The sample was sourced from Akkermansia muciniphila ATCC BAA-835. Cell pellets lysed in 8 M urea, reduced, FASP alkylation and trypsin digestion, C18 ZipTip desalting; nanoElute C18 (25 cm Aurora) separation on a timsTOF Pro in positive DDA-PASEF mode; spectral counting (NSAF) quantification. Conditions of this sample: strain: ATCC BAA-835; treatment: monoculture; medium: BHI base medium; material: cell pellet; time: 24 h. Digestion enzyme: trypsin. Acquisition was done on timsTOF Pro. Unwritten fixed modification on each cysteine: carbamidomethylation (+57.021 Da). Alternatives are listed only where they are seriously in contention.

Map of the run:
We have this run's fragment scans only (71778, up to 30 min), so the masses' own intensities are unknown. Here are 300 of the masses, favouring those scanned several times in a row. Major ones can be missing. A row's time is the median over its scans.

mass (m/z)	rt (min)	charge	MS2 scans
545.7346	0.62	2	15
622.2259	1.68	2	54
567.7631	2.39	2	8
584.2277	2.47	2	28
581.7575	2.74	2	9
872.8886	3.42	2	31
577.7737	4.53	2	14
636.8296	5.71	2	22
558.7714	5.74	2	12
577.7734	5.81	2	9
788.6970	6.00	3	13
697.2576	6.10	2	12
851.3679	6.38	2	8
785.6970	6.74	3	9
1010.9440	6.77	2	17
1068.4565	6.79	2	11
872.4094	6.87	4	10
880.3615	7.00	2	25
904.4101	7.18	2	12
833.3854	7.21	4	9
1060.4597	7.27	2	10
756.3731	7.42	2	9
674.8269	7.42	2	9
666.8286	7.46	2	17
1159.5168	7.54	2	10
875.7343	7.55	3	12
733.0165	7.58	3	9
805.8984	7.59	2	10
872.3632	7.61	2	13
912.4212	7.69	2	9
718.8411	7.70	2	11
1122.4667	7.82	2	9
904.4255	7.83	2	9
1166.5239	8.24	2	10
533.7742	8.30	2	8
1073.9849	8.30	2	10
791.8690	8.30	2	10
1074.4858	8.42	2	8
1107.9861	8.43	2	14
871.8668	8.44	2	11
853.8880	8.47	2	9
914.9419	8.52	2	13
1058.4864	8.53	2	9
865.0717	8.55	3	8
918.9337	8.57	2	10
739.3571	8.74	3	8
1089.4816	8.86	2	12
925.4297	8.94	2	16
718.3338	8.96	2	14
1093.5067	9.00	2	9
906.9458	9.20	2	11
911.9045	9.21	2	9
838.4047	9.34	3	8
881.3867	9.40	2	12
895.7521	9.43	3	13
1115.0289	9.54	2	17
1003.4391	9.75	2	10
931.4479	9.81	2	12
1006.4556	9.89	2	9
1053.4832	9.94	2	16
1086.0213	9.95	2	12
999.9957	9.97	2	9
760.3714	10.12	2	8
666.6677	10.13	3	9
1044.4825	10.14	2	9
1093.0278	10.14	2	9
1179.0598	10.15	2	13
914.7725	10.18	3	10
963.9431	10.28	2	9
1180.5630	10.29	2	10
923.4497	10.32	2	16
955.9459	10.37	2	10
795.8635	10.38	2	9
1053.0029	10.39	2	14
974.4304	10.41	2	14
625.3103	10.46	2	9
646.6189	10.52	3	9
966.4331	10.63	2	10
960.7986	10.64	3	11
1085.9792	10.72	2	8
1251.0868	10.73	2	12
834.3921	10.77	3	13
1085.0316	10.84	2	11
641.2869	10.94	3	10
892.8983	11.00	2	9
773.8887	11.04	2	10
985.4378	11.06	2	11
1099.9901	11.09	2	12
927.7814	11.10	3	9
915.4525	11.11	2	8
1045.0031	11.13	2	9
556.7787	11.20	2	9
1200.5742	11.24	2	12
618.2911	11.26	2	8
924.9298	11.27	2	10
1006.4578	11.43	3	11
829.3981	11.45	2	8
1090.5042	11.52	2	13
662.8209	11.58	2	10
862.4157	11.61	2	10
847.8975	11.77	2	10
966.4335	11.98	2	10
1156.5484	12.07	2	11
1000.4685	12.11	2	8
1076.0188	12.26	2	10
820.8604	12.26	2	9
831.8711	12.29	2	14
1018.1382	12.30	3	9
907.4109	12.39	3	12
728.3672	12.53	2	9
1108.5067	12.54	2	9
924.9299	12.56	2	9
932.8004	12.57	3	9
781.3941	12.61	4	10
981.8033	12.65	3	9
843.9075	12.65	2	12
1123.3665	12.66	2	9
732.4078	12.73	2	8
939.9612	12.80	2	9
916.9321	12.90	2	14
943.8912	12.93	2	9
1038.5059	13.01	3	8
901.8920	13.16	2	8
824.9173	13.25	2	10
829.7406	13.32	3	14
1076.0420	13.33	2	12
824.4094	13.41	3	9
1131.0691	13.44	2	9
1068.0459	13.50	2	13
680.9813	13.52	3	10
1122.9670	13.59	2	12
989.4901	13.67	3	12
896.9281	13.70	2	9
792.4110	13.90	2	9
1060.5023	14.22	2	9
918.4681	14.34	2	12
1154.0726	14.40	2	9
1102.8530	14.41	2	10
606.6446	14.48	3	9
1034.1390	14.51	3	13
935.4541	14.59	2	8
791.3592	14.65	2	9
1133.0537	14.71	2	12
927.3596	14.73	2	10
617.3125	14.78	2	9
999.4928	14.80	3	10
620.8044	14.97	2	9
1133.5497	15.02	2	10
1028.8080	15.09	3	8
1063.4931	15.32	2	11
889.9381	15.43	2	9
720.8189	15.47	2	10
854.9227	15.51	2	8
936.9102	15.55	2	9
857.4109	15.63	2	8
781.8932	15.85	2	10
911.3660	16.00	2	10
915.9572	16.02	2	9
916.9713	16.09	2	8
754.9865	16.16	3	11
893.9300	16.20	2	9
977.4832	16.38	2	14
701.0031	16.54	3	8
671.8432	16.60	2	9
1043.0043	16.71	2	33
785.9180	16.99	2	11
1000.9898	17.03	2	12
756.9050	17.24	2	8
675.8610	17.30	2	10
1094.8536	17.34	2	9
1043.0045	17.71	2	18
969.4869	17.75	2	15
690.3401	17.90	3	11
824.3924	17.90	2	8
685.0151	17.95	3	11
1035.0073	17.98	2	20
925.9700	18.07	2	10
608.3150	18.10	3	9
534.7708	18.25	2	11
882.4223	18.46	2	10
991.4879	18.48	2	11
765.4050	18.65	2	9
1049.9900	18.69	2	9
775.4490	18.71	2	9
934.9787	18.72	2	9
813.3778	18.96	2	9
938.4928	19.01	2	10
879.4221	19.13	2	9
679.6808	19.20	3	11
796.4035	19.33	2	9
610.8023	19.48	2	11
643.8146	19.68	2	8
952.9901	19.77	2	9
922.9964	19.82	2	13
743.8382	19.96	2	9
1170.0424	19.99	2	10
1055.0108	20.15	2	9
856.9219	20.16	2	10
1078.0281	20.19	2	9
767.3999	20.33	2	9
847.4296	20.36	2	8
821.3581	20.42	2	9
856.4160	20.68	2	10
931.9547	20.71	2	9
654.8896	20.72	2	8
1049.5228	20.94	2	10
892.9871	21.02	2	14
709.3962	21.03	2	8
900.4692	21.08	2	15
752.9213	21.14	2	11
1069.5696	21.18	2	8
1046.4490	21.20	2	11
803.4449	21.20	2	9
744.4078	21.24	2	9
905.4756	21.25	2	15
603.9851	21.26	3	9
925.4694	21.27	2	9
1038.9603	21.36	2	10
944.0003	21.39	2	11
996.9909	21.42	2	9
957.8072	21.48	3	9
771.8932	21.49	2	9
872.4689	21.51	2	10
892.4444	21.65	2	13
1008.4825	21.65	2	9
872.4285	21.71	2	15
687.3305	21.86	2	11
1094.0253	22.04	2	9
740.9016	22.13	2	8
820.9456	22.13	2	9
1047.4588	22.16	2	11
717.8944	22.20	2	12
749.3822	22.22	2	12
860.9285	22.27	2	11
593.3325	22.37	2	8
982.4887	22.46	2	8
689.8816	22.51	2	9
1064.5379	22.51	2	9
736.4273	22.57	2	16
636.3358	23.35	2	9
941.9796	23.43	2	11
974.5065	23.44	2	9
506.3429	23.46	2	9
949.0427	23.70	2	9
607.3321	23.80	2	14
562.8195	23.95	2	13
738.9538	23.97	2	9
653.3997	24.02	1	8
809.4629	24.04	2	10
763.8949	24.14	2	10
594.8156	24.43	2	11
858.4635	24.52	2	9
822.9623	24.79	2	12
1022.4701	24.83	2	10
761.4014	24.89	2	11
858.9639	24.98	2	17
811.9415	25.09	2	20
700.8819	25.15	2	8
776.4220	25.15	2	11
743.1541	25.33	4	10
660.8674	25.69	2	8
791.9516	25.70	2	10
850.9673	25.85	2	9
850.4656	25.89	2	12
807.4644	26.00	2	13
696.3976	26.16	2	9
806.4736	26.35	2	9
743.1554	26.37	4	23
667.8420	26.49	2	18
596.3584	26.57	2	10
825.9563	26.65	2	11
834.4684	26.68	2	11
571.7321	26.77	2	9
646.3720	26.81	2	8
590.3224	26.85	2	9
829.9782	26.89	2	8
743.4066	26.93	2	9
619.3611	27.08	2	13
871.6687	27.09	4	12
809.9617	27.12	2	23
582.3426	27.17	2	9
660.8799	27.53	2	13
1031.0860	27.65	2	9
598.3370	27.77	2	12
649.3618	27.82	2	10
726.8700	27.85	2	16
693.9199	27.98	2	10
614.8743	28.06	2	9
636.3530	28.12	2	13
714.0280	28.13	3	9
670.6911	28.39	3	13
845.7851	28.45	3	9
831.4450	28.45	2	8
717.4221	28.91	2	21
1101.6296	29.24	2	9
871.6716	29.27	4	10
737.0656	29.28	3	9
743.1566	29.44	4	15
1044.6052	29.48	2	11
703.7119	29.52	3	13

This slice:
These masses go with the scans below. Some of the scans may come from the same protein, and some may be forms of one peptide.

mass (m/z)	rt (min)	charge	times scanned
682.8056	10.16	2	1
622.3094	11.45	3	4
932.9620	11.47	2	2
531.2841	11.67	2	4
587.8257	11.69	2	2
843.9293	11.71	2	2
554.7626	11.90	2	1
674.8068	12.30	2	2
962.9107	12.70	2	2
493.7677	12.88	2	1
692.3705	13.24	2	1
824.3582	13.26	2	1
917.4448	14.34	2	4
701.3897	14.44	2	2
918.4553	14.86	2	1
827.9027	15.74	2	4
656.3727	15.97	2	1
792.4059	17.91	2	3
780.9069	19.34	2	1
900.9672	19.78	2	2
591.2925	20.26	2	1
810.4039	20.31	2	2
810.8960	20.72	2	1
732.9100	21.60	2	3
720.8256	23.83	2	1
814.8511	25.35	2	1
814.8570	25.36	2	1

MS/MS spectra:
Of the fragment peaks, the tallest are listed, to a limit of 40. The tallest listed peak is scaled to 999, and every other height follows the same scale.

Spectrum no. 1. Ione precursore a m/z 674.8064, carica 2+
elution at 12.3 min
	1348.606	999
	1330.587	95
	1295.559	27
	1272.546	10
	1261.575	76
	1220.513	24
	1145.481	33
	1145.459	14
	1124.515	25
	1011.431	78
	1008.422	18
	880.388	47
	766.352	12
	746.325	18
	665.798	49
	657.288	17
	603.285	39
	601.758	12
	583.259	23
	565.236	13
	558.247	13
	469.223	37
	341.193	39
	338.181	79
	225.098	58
Fragment assignments: b2 (225.098), b3 (338.181), y3 (341.193), b4 (469.223), b5 (583.259), b10++ (601.758), y5 (603.285), prec-H2O++ (665.798), b6 (746.325), y6 (766.352), y7 (880.388), b8 (1008.422), y8 (1011.431), y9 (1124.515), b9 (1145.481), y10 (1261.575), prec (1348.606)
Call: SHLMNYFDHGK
Confidence: 0.99
Protein: Peptidase membrane zinc metallopeptidase putative (Amuc_0894, B2UQJ2)

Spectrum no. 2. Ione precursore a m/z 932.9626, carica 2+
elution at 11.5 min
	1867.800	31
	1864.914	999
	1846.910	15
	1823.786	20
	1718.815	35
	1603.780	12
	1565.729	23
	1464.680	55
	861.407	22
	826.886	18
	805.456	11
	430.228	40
Fragment assignments: y4 (430.228), b8 (805.456), y15++ (826.886), y13 (1464.680), y14 (1565.729), b15 (1603.780), b16 (1718.815), prec (1864.914)
Call: VISTPGHLTDHYNPADK
Confidence: 0.90
Protein: Peptidase membrane zinc metallopeptidase putative (Amuc_0894, B2UQJ2)

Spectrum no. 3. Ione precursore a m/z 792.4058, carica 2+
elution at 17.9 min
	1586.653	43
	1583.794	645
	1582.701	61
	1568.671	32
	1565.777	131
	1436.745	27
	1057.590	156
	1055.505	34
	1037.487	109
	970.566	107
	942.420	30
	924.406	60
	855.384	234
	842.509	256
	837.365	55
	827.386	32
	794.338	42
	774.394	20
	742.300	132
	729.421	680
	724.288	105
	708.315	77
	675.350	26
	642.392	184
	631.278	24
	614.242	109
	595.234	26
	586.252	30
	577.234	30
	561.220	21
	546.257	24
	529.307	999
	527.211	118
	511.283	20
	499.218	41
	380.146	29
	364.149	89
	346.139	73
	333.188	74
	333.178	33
Fragment assignments: y3 (333.188), b3-H2O (346.139), b3 (364.149), SEY internal (380.146), a4 (499.218), b4 (527.211), y5 (529.307), a5 (586.252), b5 (614.242), y6 (642.392), y12++ (675.350), b6-H2O (724.288), y7 (729.421), b6 (742.300), a7 (827.386), b7-H2O (837.365), y8 (842.509), b7 (855.384), b8-H2O (924.406), b8 (942.420), y9 (970.566), b9-H2O (1037.487), b9 (1055.505), y10 (1057.590), y13 (1436.745), prec (1583.794)
Call: FSEYSQISIPVTGR
Confidence: 0.99
Protein: Peptidase membrane zinc metallopeptidase putative (Amuc_0894, B2UQJ2)

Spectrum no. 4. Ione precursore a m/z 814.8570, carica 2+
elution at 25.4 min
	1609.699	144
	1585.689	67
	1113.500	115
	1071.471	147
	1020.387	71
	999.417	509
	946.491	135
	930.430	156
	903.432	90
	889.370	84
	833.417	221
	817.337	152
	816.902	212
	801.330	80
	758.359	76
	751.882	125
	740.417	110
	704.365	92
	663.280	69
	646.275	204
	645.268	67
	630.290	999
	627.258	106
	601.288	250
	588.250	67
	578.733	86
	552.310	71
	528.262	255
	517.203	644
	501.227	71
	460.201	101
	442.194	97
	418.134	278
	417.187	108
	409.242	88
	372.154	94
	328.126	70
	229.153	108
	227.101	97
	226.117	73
Fragment assignments: b4 (418.134), PTSSS internal (460.201), b5 (517.203), y5 (627.258), b6 (630.290), y7 (801.330), y9 (999.417), b11-H2O (1071.471)
Call: ADCAVLPTSSSWFGM
Confidence: 0.90
Protein: Nucleotidyl transferase domain-containing protein (Amuc_0031, B2UL89)

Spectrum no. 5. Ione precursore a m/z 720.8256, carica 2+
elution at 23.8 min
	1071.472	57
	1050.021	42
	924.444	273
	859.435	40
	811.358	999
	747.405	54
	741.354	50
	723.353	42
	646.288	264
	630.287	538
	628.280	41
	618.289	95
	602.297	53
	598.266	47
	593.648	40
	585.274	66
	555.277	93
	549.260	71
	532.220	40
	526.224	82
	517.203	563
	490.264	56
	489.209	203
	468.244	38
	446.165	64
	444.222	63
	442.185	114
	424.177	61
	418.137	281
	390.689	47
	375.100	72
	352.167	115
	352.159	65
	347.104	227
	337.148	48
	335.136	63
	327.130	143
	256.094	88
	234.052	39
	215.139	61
Compared with scan 4, the neutral mass is about 188.06 Da lighter. Shared peaks include scan 4's b4, b5 and b6. Moved by the same mass: scan 4's y9 to 811.358 (y7 here).
Fragment assignments: b3 (347.104), y2 (352.167), b4 (418.137), DCAV internal (446.165), a5 (489.209), b5 (517.203), y4 (526.224), a6 (602.297), b6 (630.287), y7 (811.358), y8 (924.444), b11-H2O (1071.472)
Call: ADCAVLPTSSSWF
Confidence: 0.99
Protein: Nucleotidyl transferase domain-containing protein (Amuc_0031, B2UL89)

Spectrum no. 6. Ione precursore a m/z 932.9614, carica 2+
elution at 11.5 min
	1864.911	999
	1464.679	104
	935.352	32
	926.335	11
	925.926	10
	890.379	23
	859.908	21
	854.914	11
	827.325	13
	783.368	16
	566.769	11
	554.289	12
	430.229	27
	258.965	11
Fragment assignments: y4 (430.229), y14++ (783.368), b16++ (859.908), y13 (1464.679), prec (1864.911)
Call: VISTPGHLTDHYNPADK
Confidence: 0.90
Protein: Peptidase membrane zinc metallopeptidase putative (Amuc_0894, B2UQJ2)

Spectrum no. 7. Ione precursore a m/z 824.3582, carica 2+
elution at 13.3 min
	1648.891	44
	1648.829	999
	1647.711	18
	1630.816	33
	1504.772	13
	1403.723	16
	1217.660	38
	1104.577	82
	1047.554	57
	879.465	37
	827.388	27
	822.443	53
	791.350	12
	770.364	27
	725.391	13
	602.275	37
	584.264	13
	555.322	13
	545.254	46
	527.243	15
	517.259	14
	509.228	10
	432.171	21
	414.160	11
Fragment assignments: y7 (791.350), prec (1647.711)
Call: SSYDQYIADEETAR
Confidence: 0.60
Protein: Efflux transporter, RND family, MFP subunit (Amuc_0102, B2ULQ3), if the peptide is right

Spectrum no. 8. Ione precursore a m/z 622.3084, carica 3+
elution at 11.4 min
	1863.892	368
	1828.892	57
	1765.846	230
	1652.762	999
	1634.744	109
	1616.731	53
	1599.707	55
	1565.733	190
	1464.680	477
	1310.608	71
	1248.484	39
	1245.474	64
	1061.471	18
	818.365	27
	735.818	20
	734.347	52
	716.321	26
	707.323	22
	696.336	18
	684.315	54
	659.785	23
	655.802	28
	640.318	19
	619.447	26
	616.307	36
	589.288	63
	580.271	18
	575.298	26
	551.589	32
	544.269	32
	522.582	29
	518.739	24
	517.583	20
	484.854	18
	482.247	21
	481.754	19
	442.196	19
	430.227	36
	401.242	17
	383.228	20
The same neutral mass as scan 2, at another charge and at about the same time. Recurring here: that scan's y4, y13 and y14.
Fragment assignments: b4-H2O (383.228), b4 (401.242), y4 (430.227), y14+++ (522.582), y5 (544.269), y15+++ (551.589), y16+++ (589.288), prec-H2O+++ (616.307), y11++ (655.802), y12++ (684.315), y6 (707.323), y15-NH3++ (818.365), y11 (1310.608), y13 (1464.680), y14 (1565.733), y15-H2O (1634.744), y15 (1652.762), y16 (1765.846)
Call: VISTPGHLTDHYNPADK
Confidence: 0.99
Protein: Peptidase membrane zinc metallopeptidase putative (Amuc_0894, B2UQJ2)

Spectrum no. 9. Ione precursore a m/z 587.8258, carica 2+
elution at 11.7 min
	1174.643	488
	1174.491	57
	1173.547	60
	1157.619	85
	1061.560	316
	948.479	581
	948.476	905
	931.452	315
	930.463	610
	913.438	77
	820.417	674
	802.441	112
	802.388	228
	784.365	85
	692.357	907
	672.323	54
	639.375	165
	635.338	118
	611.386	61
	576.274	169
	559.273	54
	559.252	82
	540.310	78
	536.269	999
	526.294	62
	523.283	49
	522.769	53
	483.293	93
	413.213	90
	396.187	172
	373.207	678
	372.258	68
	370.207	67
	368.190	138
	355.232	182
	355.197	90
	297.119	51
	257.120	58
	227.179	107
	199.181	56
Fragment assignments: a2 (199.181), b2 (227.179), y3-H2O (355.197), b3 (355.232), IQQ internal (370.207), y3 (373.207), QQGV internal (413.213), b4 (483.293), y9-NH3++ (522.769), b5-NH3 (523.283), y4 (536.269), b5 (540.310), a6 (611.386), y5 (635.338), b6 (639.375), y6 (692.357), b7 (802.441), y7 (820.417), y8-H2O (930.463), y8-NH3 (931.452), y8 (948.479), y9 (1061.560), prec (1174.643)
Call: LIQQGVYPEK
Confidence: 0.99
Protein: Nucleotidyl transferase domain-containing protein (Amuc_0031, B2UL89)

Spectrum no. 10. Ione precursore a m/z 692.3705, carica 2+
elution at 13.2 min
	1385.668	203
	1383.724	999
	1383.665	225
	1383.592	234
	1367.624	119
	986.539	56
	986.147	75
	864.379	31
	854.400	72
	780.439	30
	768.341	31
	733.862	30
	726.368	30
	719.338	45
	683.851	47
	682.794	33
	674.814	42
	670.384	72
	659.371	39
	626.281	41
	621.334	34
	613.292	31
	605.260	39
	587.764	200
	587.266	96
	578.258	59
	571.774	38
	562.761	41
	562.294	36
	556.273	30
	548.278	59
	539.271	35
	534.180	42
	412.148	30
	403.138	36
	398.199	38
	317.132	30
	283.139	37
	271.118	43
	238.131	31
Fragment assignments: b4 (398.199), b11++ (562.294), y6 (659.371), prec-NH3++ (683.851), y9 (986.539), prec (1383.724)
Call: PGDKPMVVEGINK
Confidence: 0.45
Protein: Nucleotidyl transferase domain-containing protein (Amuc_0031, B2UL89), if the peptide is right

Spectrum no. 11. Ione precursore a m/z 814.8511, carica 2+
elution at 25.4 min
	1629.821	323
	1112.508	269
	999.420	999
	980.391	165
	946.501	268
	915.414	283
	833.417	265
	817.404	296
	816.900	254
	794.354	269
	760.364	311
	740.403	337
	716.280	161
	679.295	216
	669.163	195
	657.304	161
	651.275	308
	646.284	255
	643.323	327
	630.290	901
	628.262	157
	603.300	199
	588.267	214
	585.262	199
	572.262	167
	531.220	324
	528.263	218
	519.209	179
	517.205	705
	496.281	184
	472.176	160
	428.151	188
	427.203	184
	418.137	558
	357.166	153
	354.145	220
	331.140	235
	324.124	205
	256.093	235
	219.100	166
The same precursor as scan 4 and at about the same time. Shared peaks include scan 4's b4, b5, b6 and y9.
Fragment assignments: CAV internal (331.140), y3 (354.145), b4 (418.137), b5 (517.205), b6 (630.290), PTSSSW internal (646.284), b9 (915.414), y9 (999.420), y10 (1112.508)
Call: ADCAVLPTSSSWFGM
Confidence: 0.75
Protein: Nucleotidyl transferase domain-containing protein (Amuc_0031, B2UL89), if the peptide is right

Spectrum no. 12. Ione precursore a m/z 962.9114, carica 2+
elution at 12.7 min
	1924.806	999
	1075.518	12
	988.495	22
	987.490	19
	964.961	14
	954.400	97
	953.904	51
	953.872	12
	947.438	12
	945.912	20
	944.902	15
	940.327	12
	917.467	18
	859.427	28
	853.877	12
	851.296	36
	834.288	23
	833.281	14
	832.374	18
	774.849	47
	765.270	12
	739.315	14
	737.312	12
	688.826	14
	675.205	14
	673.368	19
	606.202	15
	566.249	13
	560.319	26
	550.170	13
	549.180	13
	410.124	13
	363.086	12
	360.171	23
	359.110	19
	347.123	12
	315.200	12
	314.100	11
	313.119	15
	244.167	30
Fragment assignments: y2 (244.167), y3 (315.200), b6 (549.180), b7 (606.202), y6 (673.368), y15++ (688.826), y17++ (774.849), b10-H2O (833.281), b10 (851.296), y8 (859.427), prec-H2O++ (953.904), prec-NH3++ (954.400), y10 (987.490), y10 isotope (988.495), prec (1924.806)
Call: SDSSGDGSSASAGGENPFAPK
Confidence: 0.90
Protein: Efflux transporter, RND family, MFP subunit (Amuc_0102, B2ULQ3)

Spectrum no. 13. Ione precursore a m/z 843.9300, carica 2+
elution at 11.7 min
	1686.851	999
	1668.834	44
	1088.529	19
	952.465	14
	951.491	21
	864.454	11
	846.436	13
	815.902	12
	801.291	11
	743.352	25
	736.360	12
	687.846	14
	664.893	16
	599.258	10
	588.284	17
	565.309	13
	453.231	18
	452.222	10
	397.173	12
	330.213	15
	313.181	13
Fragment assignments: b3 (313.181), y3 (452.222), y4 (565.309), y10++ (588.284), y12++ (687.846), b7 (736.360), y13-NH3++ (743.352), y7-H2O (846.436), y7 (864.454), y8 (951.491), y9 (1088.529), prec (1686.851)
Call: AIQQASHSDIAIYNR
Confidence: 0.90
Protein: Metallophosphoesterase (Amuc_0922, B2UQL9)

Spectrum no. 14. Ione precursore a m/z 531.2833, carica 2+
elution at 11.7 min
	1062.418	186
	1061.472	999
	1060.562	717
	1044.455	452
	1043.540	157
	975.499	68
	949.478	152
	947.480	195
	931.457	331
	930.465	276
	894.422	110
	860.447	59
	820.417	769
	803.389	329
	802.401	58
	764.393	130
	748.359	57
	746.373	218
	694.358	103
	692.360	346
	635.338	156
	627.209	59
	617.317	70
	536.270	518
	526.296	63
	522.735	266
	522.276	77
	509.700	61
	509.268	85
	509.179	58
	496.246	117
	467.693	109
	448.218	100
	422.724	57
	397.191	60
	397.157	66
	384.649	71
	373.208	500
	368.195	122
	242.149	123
Compared with scan 9, this peptide measures about 113.08 Da lighter. The peaks in common include that scan's y3, y4, y5, y6 and y7. Moved by the same mass: that scan's b3 to 242.149 (b2 here), b6 to 526.296 (b5 here).
Fragment assignments: b2 (242.149), y3 (373.208), QGVY internal (448.218), b5-NH3 (509.268), prec-H2O++ (522.276), b5 (526.296), y4 (536.270), y5 (635.338), y6 (692.360), y7-H2O (802.401), y7-NH3 (803.389), y7 (820.417), y8-H2O (930.465), y8-NH3 (931.457)
Call: IQQGVYPEK
Confidence: 0.99
Protein: Nucleotidyl transferase domain-containing protein (Amuc_0031, B2UL89)

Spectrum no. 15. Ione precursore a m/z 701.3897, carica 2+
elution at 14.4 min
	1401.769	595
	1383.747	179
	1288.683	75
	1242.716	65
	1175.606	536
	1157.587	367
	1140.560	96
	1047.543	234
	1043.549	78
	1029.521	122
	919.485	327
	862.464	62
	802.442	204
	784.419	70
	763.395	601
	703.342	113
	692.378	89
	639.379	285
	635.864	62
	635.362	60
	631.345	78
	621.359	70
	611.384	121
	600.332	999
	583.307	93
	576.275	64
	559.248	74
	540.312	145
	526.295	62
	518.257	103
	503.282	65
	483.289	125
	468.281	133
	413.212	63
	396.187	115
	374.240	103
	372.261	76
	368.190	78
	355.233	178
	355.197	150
Relative to scan 9, the neutral mass is about 227.13 Da heavier. Shared peaks include that scan's b3, b4, b5, b6 and b7. Moved by the same mass: that scan's y3 to 600.332 (y5 here), y4 to 763.395 (y6 here), y5 to 862.464 (y7 here), y6 to 919.485 (y8 here), y7 to 1047.543 (y9 here).
Fragment assignments: PEK internal (355.197), b3 (355.233), y3 (374.240), QQGV internal (413.212), PEKL internal (468.281), b4 (483.289), y4 (503.282), YPEK internal (518.257), b5 (540.312), y5-NH3 (583.307), y5 (600.332), a6 (611.384), b11++ (635.362), b11++ isotope (635.864), b6 (639.379), prec-H2O++ (692.378), y6 (763.395), b7 (802.442), y7 (862.464), y8 (919.485), y9 (1047.543), y10-H2O (1157.587), y10 (1175.606), y11 (1288.683), prec (1401.769)
Call: LIQQGVYPEKLN
Confidence: 0.99
Protein: Nucleotidyl transferase domain-containing protein (Amuc_0031, B2UL89)

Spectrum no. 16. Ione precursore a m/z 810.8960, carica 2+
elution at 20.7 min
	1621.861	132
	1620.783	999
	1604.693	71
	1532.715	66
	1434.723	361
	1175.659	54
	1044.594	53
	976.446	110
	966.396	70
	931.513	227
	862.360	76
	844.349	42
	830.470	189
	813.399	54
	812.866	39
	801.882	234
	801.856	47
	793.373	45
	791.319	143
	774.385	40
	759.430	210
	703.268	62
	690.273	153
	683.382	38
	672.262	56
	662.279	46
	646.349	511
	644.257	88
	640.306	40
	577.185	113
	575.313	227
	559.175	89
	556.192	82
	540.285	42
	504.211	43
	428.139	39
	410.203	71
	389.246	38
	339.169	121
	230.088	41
Fragment assignments: y3 (389.246), b5-H2O (428.139), b6-H2O (559.175), y5 (575.313), b6 (577.185), y6 (646.349), a7 (662.279), b7-H2O (672.262), b7 (690.273), y7 (759.430), b8 (791.319), prec-H2O++ (801.882), y8 (830.470), b9-H2O (844.349), b9 (862.360), y9 (931.513), y10 (1044.594), y11 (1175.659), y14 (1434.723), prec (1620.783)
Call: GESN(deam)GMLTAIAGETLR
Confidence: 0.95
Protein: Efflux transporter, RND family, MFP subunit (Amuc_0102, B2ULQ3)

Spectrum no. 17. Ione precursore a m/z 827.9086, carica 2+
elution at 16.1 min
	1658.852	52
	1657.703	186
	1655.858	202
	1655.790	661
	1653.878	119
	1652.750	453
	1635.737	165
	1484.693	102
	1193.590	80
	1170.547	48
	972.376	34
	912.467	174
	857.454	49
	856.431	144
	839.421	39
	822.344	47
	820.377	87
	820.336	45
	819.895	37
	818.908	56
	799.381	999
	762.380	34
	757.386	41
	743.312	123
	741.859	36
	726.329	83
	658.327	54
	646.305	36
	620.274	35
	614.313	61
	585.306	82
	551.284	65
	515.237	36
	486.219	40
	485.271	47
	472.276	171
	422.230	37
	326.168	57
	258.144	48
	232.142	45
Fragment assignments: b3 (258.144), IPD internal (326.168), y4 (472.276), b5 (485.271), LNEE internal (486.219), b6 (614.313), b7-NH3 (726.329), y7 (799.381), prec-H2O++ (818.908), b8-NH3 (839.421), b8 (856.431), y8 (912.467), y10 (1170.547), y13 (1484.693)
Call: AVSLNEEIPDDPEVK
Confidence: 0.99
Protein: Metallophosphoesterase (Amuc_0922, B2UQL9)

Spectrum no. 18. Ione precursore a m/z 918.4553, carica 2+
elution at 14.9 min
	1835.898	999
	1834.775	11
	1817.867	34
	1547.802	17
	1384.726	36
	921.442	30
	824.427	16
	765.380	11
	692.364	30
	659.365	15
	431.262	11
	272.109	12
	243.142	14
Fragment assignments: b3-H2O (272.109), y4 (431.262), y6 (659.365), y13++ (692.364), y14-NH3++ (765.380), y15++ (824.427), prec (1835.898)
Call: GMTYPGDKPMVVEGINK
Confidence: 0.90
Protein: Nucleotidyl transferase domain-containing protein (Amuc_0031, B2UL89)

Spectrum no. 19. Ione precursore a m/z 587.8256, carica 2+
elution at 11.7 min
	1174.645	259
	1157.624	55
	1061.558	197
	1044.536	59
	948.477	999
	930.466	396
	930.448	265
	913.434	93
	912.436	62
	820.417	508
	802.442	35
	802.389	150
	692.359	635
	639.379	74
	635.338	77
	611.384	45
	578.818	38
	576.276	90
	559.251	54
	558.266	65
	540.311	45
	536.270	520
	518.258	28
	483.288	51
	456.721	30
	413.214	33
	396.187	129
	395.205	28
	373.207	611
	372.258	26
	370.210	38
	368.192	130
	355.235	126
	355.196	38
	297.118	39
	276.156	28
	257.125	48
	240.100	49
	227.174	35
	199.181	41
The same precursor as scan 9 and at about the same time. Shared peaks include that scan's b7, y3, y4, y5, y6, y7, y8 and y9.
Fragment assignments: a2 (199.181), b2 (227.174), QQ internal (257.125), y2 (276.156), y3-H2O (355.196), b3 (355.235), IQQ internal (370.210), y3 (373.207), QQGV internal (413.214), b4 (483.288), y4-H2O (518.258), y4 (536.270), b5 (540.311), prec-H2O++ (578.818), a6 (611.384), y5 (635.338), b6 (639.379), y6 (692.359), b7 (802.442), y7 (820.417), y8-H2O (930.466), y8 (948.477), y9-NH3 (1044.536), y9 (1061.558), prec (1174.645)
Call: LIQQGVYPEK
Confidence: 0.99
Protein: Nucleotidyl transferase domain-containing protein (Amuc_0031, B2UL89)

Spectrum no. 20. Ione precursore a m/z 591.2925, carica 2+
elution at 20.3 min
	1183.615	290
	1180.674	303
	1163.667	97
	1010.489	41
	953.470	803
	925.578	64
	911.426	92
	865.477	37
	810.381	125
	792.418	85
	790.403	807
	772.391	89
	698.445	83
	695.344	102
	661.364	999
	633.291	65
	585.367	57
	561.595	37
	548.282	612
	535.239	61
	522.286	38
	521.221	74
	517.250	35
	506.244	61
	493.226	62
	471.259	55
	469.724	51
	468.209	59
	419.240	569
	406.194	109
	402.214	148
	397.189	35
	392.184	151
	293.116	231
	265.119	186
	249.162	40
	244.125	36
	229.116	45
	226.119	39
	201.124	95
Fragment assignments: a2 (201.124), b2 (229.116), b3 (392.184), y3-NH3 (402.214), IYE internal (406.194), y3 (419.240), a4 (493.226), b4 (521.221), YELE internal (535.239), y4 (548.282), y5 (661.364), y6-H2O (772.391), y6 (790.403), y7 (953.470)
Call: DIYELEPFR
Confidence: 0.99
Protein: Metallophosphoesterase (Amuc_0922, B2UQL9)

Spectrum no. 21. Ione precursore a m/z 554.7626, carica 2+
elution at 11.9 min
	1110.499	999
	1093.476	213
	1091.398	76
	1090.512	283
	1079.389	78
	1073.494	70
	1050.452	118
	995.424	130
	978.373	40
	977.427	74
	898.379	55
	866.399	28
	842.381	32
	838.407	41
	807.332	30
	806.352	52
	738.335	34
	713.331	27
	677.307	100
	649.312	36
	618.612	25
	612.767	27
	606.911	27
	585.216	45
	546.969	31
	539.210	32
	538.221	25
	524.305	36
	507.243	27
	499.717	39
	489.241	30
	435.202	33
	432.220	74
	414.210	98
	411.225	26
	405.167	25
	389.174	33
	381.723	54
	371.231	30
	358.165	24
Fragment assignments: no ion series assigned
Call: no peptide assigned

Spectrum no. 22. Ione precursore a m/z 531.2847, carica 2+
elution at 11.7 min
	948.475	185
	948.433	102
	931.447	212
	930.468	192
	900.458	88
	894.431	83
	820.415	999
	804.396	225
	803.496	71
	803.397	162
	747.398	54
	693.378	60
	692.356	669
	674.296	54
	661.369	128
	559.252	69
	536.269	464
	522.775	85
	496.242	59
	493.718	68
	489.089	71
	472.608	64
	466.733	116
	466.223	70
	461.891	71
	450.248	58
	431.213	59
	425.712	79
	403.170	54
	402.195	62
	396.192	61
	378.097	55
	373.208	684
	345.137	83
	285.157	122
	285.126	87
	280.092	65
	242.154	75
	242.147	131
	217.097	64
Same precursor as scan 14 and at about the same time. The peaks in common include scan 14's b2, y3, y4, y6 and y7.
Fragment assignments: b2 (242.147), y3 (373.208), y7-NH3++ (402.195), y8-NH3++ (466.223), prec-NH3++ (522.775), y4 (536.269), y6 (692.356), y7-NH3 (803.397), y7 (820.415), y8-H2O (930.468), y8-NH3 (931.447), y8 (948.475)
Call: IQQGVYPEK
Confidence: 0.99
Protein: Nucleotidyl transferase domain-containing protein (Amuc_0031, B2UL89)

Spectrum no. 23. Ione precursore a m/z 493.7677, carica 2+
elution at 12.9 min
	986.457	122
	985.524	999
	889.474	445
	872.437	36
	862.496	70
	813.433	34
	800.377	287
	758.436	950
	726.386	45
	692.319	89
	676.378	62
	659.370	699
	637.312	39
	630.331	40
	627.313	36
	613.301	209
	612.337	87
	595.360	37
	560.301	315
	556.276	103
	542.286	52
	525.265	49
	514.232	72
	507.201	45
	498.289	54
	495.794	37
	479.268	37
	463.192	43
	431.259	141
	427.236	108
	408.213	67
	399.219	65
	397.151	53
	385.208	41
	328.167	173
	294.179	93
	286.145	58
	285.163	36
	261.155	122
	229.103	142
Fragment assignments: b2 (229.103), y2 (261.155), b3 (328.167), VVEG internal (385.208), VEGI internal (399.219), b4 (427.236), y4 (431.259), y5-H2O (542.286), b5 (556.276), y5 (560.301), b6 (613.301), y6 (659.370), b7 (726.386), y7 (758.436), y8-NH3 (872.437), y8 (889.474)
Call: PMVVEGINK
Confidence: 0.99
Protein: Nucleotidyl transferase domain-containing protein (Amuc_0031, B2UL89)

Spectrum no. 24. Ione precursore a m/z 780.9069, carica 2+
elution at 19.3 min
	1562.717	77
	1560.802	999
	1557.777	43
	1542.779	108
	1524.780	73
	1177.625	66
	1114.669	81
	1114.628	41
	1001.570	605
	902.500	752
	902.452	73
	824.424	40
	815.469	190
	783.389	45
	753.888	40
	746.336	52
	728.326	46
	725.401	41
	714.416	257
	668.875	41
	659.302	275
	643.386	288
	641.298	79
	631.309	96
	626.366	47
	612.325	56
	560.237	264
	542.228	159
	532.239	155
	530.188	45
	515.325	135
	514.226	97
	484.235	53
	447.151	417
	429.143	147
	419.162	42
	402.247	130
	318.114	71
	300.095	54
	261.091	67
Fragment assignments: ME internal (261.091), b3 (318.114), y3 (402.247), b4-H2O (429.143), b4 (447.151), y4 (515.325), a5 (532.239), b5-H2O (542.228), b5 (560.237), y5-NH3 (626.366), a6 (631.309), b6-H2O (641.298), y5 (643.386), b6 (659.302), y6 (714.416), b7-H2O (728.326), b7 (746.336), y7 (815.469), y8 (902.500), y9 (1001.570), y10 (1114.669), prec (1560.802)
Call: EGMEIVSTAQILNR
Confidence: 0.99
Protein: Efflux transporter, RND family, MFP subunit (Amuc_0102, B2ULQ3)

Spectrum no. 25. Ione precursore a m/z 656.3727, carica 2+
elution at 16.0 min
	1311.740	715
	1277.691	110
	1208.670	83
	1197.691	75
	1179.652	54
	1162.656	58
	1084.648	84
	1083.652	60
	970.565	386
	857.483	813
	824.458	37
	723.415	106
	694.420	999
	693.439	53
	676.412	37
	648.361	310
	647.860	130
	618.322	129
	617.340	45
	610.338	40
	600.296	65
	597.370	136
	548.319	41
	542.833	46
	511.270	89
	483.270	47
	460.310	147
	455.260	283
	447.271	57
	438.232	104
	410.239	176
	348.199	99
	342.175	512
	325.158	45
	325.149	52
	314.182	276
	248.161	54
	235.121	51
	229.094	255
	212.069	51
Fragment assignments: b2-NH3 (212.069), b2 (229.094), y2 (248.161), a3 (314.182), b3-NH3 (325.149), b3 (342.175), PHL internal (348.199), b4-NH3 (438.232), PHLV internal (447.271), b4 (455.260), y4 (460.310), PHLVT internal (548.319), y5 (597.370), b5 (618.322), prec-NH3++ (647.860), y6-H2O (676.412), y6 (694.420), y7 (857.483), y8 (970.565), y9 (1083.652), y10 (1197.691), prec (1311.740)
Call: NNLLYPHLVTK
Confidence: 0.99
Protein: Efflux transporter, RND family, MFP subunit (Amuc_0102, B2ULQ3)

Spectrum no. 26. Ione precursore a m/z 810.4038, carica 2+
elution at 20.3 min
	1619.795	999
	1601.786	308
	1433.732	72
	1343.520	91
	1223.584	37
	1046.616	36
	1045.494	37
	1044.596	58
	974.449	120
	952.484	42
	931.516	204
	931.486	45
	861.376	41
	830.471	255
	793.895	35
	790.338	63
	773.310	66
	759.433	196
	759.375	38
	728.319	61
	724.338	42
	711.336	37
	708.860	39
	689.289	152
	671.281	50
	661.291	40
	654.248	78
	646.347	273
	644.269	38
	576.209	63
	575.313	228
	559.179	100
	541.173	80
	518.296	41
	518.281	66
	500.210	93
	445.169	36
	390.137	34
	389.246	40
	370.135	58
Compared with scan 16, the neutral mass is about 0.98 Da lighter. Shared peaks include scan 16's y3, y5, y6, y7, y8, y9 and y10. Shifted by that mass: that scan's b6 to 576.209, b7 to 689.289, b8 to 790.338, b9 to 861.376, y14 to 1433.732.
Fragment assignments: b4-H2O (370.135), y3 (389.246), b5 (445.169), y4 (518.296), b6-NH3 (559.179), y5 (575.313), b6 (576.209), y6 (646.347), a7 (661.291), b7-H2O (671.281), b7 (689.289), y14-NH3++ (708.860), y7 (759.433), b8-NH3 (773.310), b8 (790.338), y8 (830.471), b9 (861.376), y9 (931.516), b10 (974.449), y10 (1044.596), b11 (1045.494), y14 (1433.732), prec (1619.795)
Call: GESNGMLTAIAGETLR
Confidence: 0.99
Protein: Efflux transporter, RND family, MFP subunit (Amuc_0102, B2ULQ3)

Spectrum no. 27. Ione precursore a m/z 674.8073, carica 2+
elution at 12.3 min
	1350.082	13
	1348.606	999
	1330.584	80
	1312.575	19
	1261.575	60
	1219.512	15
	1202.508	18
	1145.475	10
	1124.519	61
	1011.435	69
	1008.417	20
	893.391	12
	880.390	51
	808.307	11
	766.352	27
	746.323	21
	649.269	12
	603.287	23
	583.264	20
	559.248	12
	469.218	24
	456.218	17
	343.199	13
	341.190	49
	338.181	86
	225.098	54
Same precursor as scan 1 and at about the same time. Shared peaks include that scan's b9, y3, y5, y6, y7, y8, y9 and y10.
Fragment assignments: b2 (225.098), b3 (338.181), y3 (341.190), y4 (456.218), b4 (469.218), b5 (583.264), y5 (603.287), b6 (746.323), y6 (766.352), y7 (880.390), b7 (893.391), b8 (1008.417), y8 (1011.435), y9 (1124.519), b9 (1145.475), b10 (1202.508), y10 (1261.575), prec (1348.606)
Call: SHLMNYFDHGK
Confidence: 0.99
Protein: Peptidase membrane zinc metallopeptidase putative (Amuc_0894, B2UQJ2)

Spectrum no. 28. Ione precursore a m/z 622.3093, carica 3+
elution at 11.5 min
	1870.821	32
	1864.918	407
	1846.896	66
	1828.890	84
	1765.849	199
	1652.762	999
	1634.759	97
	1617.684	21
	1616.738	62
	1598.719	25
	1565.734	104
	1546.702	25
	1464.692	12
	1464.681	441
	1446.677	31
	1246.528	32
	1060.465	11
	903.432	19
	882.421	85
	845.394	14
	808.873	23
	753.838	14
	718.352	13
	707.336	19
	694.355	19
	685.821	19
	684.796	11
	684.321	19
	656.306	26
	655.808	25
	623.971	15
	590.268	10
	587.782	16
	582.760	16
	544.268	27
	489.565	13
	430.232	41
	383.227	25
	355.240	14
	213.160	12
The same precursor as scan 8 and at about the same time. Shared peaks include that scan's y5, y6, y11++, y12++, y13, y14, y15 and y16.
Fragment assignments: b2 (213.160), b4-H2O (383.227), y4 (430.232), y5 (544.268), y11++ (655.808), y11++ isotope (656.306), y12++ (684.321), y6 (707.336), b13++ (718.352), y9 (1060.465), y13-H2O (1446.677), y13 (1464.681), y14 (1565.734), y15-H2O (1634.759), y15 (1652.762), y16 (1765.849), prec (1864.918)
Call: VISTPGHLTDHYNPADK
Confidence: 0.99
Protein: Peptidase membrane zinc metallopeptidase putative (Amuc_0894, B2UQJ2)

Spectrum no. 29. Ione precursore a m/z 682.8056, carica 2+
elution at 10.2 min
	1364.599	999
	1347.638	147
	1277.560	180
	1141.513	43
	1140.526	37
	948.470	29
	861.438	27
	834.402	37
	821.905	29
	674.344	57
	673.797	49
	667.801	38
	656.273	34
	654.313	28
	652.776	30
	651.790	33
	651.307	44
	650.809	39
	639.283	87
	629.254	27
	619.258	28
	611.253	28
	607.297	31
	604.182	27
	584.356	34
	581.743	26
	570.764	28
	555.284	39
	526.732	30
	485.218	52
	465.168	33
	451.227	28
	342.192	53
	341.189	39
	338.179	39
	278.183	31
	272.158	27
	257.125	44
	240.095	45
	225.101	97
Relative to scan 27, this peptide measures about 16.00 Da heavier. The peaks in common include scan 27's b2, b3 and y3. Shifted by that mass: scan 27's b4 to 485.218, y9 to 1140.526, y10 to 1277.560.
Fragment assignments: b2 (225.101), b3 (338.179), y3 (341.189), b4 (485.218), y9++ (570.764), y10++ (639.283), prec-H2O++ (673.797), y9 (1140.526), y10 (1277.560), prec (1364.599)
Call: SHLM(ox)NYFDHGK
Confidence: 0.99
Protein: Peptidase membrane zinc metallopeptidase putative (Amuc_0894, B2UQJ2)

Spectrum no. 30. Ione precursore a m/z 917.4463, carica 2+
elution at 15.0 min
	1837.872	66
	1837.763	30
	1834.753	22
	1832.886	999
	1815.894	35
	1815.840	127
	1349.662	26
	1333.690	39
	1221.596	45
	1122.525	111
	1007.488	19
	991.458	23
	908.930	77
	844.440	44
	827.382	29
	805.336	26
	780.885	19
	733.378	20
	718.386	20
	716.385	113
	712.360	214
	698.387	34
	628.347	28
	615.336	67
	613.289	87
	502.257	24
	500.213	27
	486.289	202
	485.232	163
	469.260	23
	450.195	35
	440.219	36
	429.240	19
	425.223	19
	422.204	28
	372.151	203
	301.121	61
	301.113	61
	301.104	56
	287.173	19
Fragment assignments: b3 (301.113), b4 (372.151), y4-NH3 (469.260), b5 (485.232), y4 (486.289), b6 (613.289), y5 (615.336), b7 (712.360), y6 (716.385), b8 (827.382), y7 (844.440), prec-NH3++ (908.930), y8 (1007.488), y9 (1122.525), y10 (1221.596), y11 (1349.662)
Call: GNEAIQVDYQTEPLEK
Confidence: 0.99
Protein: Efflux transporter, RND family, MFP subunit (Amuc_0102, B2ULQ3)

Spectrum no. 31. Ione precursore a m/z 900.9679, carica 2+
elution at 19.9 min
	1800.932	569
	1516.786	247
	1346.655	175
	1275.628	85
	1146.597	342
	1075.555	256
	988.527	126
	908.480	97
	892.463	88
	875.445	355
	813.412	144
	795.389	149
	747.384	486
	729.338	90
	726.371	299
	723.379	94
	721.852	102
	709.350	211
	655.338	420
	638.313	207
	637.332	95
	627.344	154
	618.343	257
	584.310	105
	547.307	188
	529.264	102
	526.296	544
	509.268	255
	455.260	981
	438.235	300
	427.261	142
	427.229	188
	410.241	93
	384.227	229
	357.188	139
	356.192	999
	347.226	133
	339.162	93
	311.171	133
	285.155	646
Fragment assignments: b3 (285.155), b4-NH3 (339.162), y3 (347.226), b4 (356.192), a5 (427.261), b5-NH3 (438.235), b5 (455.260), b6-NH3 (509.268), b6 (526.296), y5 (547.307), y6 (618.343), a7 (627.344), b7-H2O (637.332), y12++ (638.313), b7 (655.338), b8-NH3 (709.350), y14++ (723.379), b8 (726.371), y7 (747.384), b9-H2O (795.389), b9 (813.412), y8 (875.445), prec-NH3++ (892.463), b10-H2O (908.480), y9 (988.527), y10 (1075.555), y11 (1146.597), y12 (1275.628), y13 (1346.655), y15 (1516.786), prec (1800.932)
Call: ANVAVAEASLQEAEASLK
Confidence: 0.99
Protein: Efflux transporter, RND family, MFP subunit (Amuc_0102, B2ULQ3)

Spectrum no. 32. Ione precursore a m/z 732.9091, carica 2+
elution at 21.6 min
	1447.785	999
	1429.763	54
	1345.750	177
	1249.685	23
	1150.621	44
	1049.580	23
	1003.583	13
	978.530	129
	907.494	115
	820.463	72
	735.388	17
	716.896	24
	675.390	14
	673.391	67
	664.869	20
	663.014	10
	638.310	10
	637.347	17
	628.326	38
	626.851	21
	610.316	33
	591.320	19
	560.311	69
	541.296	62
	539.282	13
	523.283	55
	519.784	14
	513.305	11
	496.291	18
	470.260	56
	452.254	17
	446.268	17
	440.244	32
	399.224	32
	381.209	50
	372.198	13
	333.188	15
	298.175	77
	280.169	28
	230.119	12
Fragment assignments: no ion series assigned
Call: unassigned

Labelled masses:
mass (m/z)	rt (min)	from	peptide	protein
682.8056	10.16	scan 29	SHLM(ox)NYFDHGK	Peptidase membrane zinc metallopeptidase putative (B2UQJ2)
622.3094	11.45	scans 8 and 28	VISTPGHLTDHYNPADK	Peptidase membrane zinc metallopeptidase putative (B2UQJ2)
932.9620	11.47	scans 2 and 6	VISTPGHLTDHYNPADK	Peptidase membrane zinc metallopeptidase putative (B2UQJ2)
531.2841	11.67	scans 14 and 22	IQQGVYPEK	Nucleotidyl transferase domain-containing protein (B2UL89)
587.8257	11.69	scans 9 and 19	LIQQGVYPEK	Nucleotidyl transferase domain-containing protein (B2UL89)
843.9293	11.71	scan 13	AIQQASHSDIAIYNR	Metallophosphoesterase (B2UQL9)
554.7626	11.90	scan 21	no label	-
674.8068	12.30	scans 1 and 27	SHLMNYFDHGK	Peptidase membrane zinc metallopeptidase putative (B2UQJ2)
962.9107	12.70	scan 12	SDSSGDGSSASAGGENPFAPK	Efflux transporter, RND family, MFP subunit (B2ULQ3)
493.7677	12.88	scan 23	PMVVEGINK	Nucleotidyl transferase domain-containing protein (B2UL89)
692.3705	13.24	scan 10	PGDKPMVVEGINK (only a guess)	Nucleotidyl transferase domain-containing protein (B2UL89), if the peptide is right
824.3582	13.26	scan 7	SSYDQYIADEETAR (uncertain)	Efflux transporter, RND family, MFP subunit (B2ULQ3), if the peptide is right
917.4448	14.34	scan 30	GNEAIQVDYQTEPLEK	Efflux transporter, RND family, MFP subunit (B2ULQ3)
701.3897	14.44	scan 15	LIQQGVYPEKLN	Nucleotidyl transferase domain-containing protein (B2UL89)
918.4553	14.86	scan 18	GMTYPGDKPMVVEGINK	Nucleotidyl transferase domain-containing protein (B2UL89)
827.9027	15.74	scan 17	AVSLNEEIPDDPEVK	Metallophosphoesterase (B2UQL9)
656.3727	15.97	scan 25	NNLLYPHLVTK	Efflux transporter, RND family, MFP subunit (B2ULQ3)
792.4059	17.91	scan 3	FSEYSQISIPVTGR	Peptidase membrane zinc metallopeptidase putative (B2UQJ2)
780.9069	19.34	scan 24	EGMEIVSTAQILNR	Efflux transporter, RND family, MFP subunit (B2ULQ3)
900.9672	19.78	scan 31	ANVAVAEASLQEAEASLK	Efflux transporter, RND family, MFP subunit (B2ULQ3)
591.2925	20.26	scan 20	DIYELEPFR	Metallophosphoesterase (B2UQL9)
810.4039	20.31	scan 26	GESNGMLTAIAGETLR	Efflux transporter, RND family, MFP subunit (B2ULQ3)
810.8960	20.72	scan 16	GESN(deam)GMLTAIAGETLR	Efflux transporter, RND family, MFP subunit (B2ULQ3)
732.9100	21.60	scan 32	no label	-
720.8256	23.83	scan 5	ADCAVLPTSSSWF	Nucleotidyl transferase domain-containing protein (B2UL89)
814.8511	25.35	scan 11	ADCAVLPTSSSWFGM (uncertain)	Nucleotidyl transferase domain-containing protein (B2UL89), if the peptide is right
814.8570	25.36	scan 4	ADCAVLPTSSSWFGM	Nucleotidyl transferase domain-containing protein (B2UL89)

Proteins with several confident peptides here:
- Scans 1, 2, 3, 6, 8, 27, 28 and 29: 3 peptides of Peptidase membrane zinc metallopeptidase putative (Amuc_0894, B2UQJ2). These scans cover residues 50-63, 80-96 and 205-215 of its 252 residues.
- Scans 4, 5, 9, 14, 15, 18, 19, 22 and 23: 7 peptides of Nucleotidyl transferase domain-containing protein (Amuc_0031, B2UL89). These scans cover residues 250-291 of its 291 residues. Scans 10 and 11 may belong here too.
- Scans 12, 16, 24, 25, 26, 30 and 31: 6 peptides of Efflux transporter, RND family, MFP subunit (Amuc_0102, B2ULQ3). These scans cover residues 26-41, 170-187 and 377-438 of its 465 residues. Scan 7 may belong here too.
- Scans 13, 17 and 20: 3 peptides of Metallophosphoesterase (Amuc_0922, B2UQL9). These scans cover residues 276-290, 325-339 and 357-365 of its 485 residues.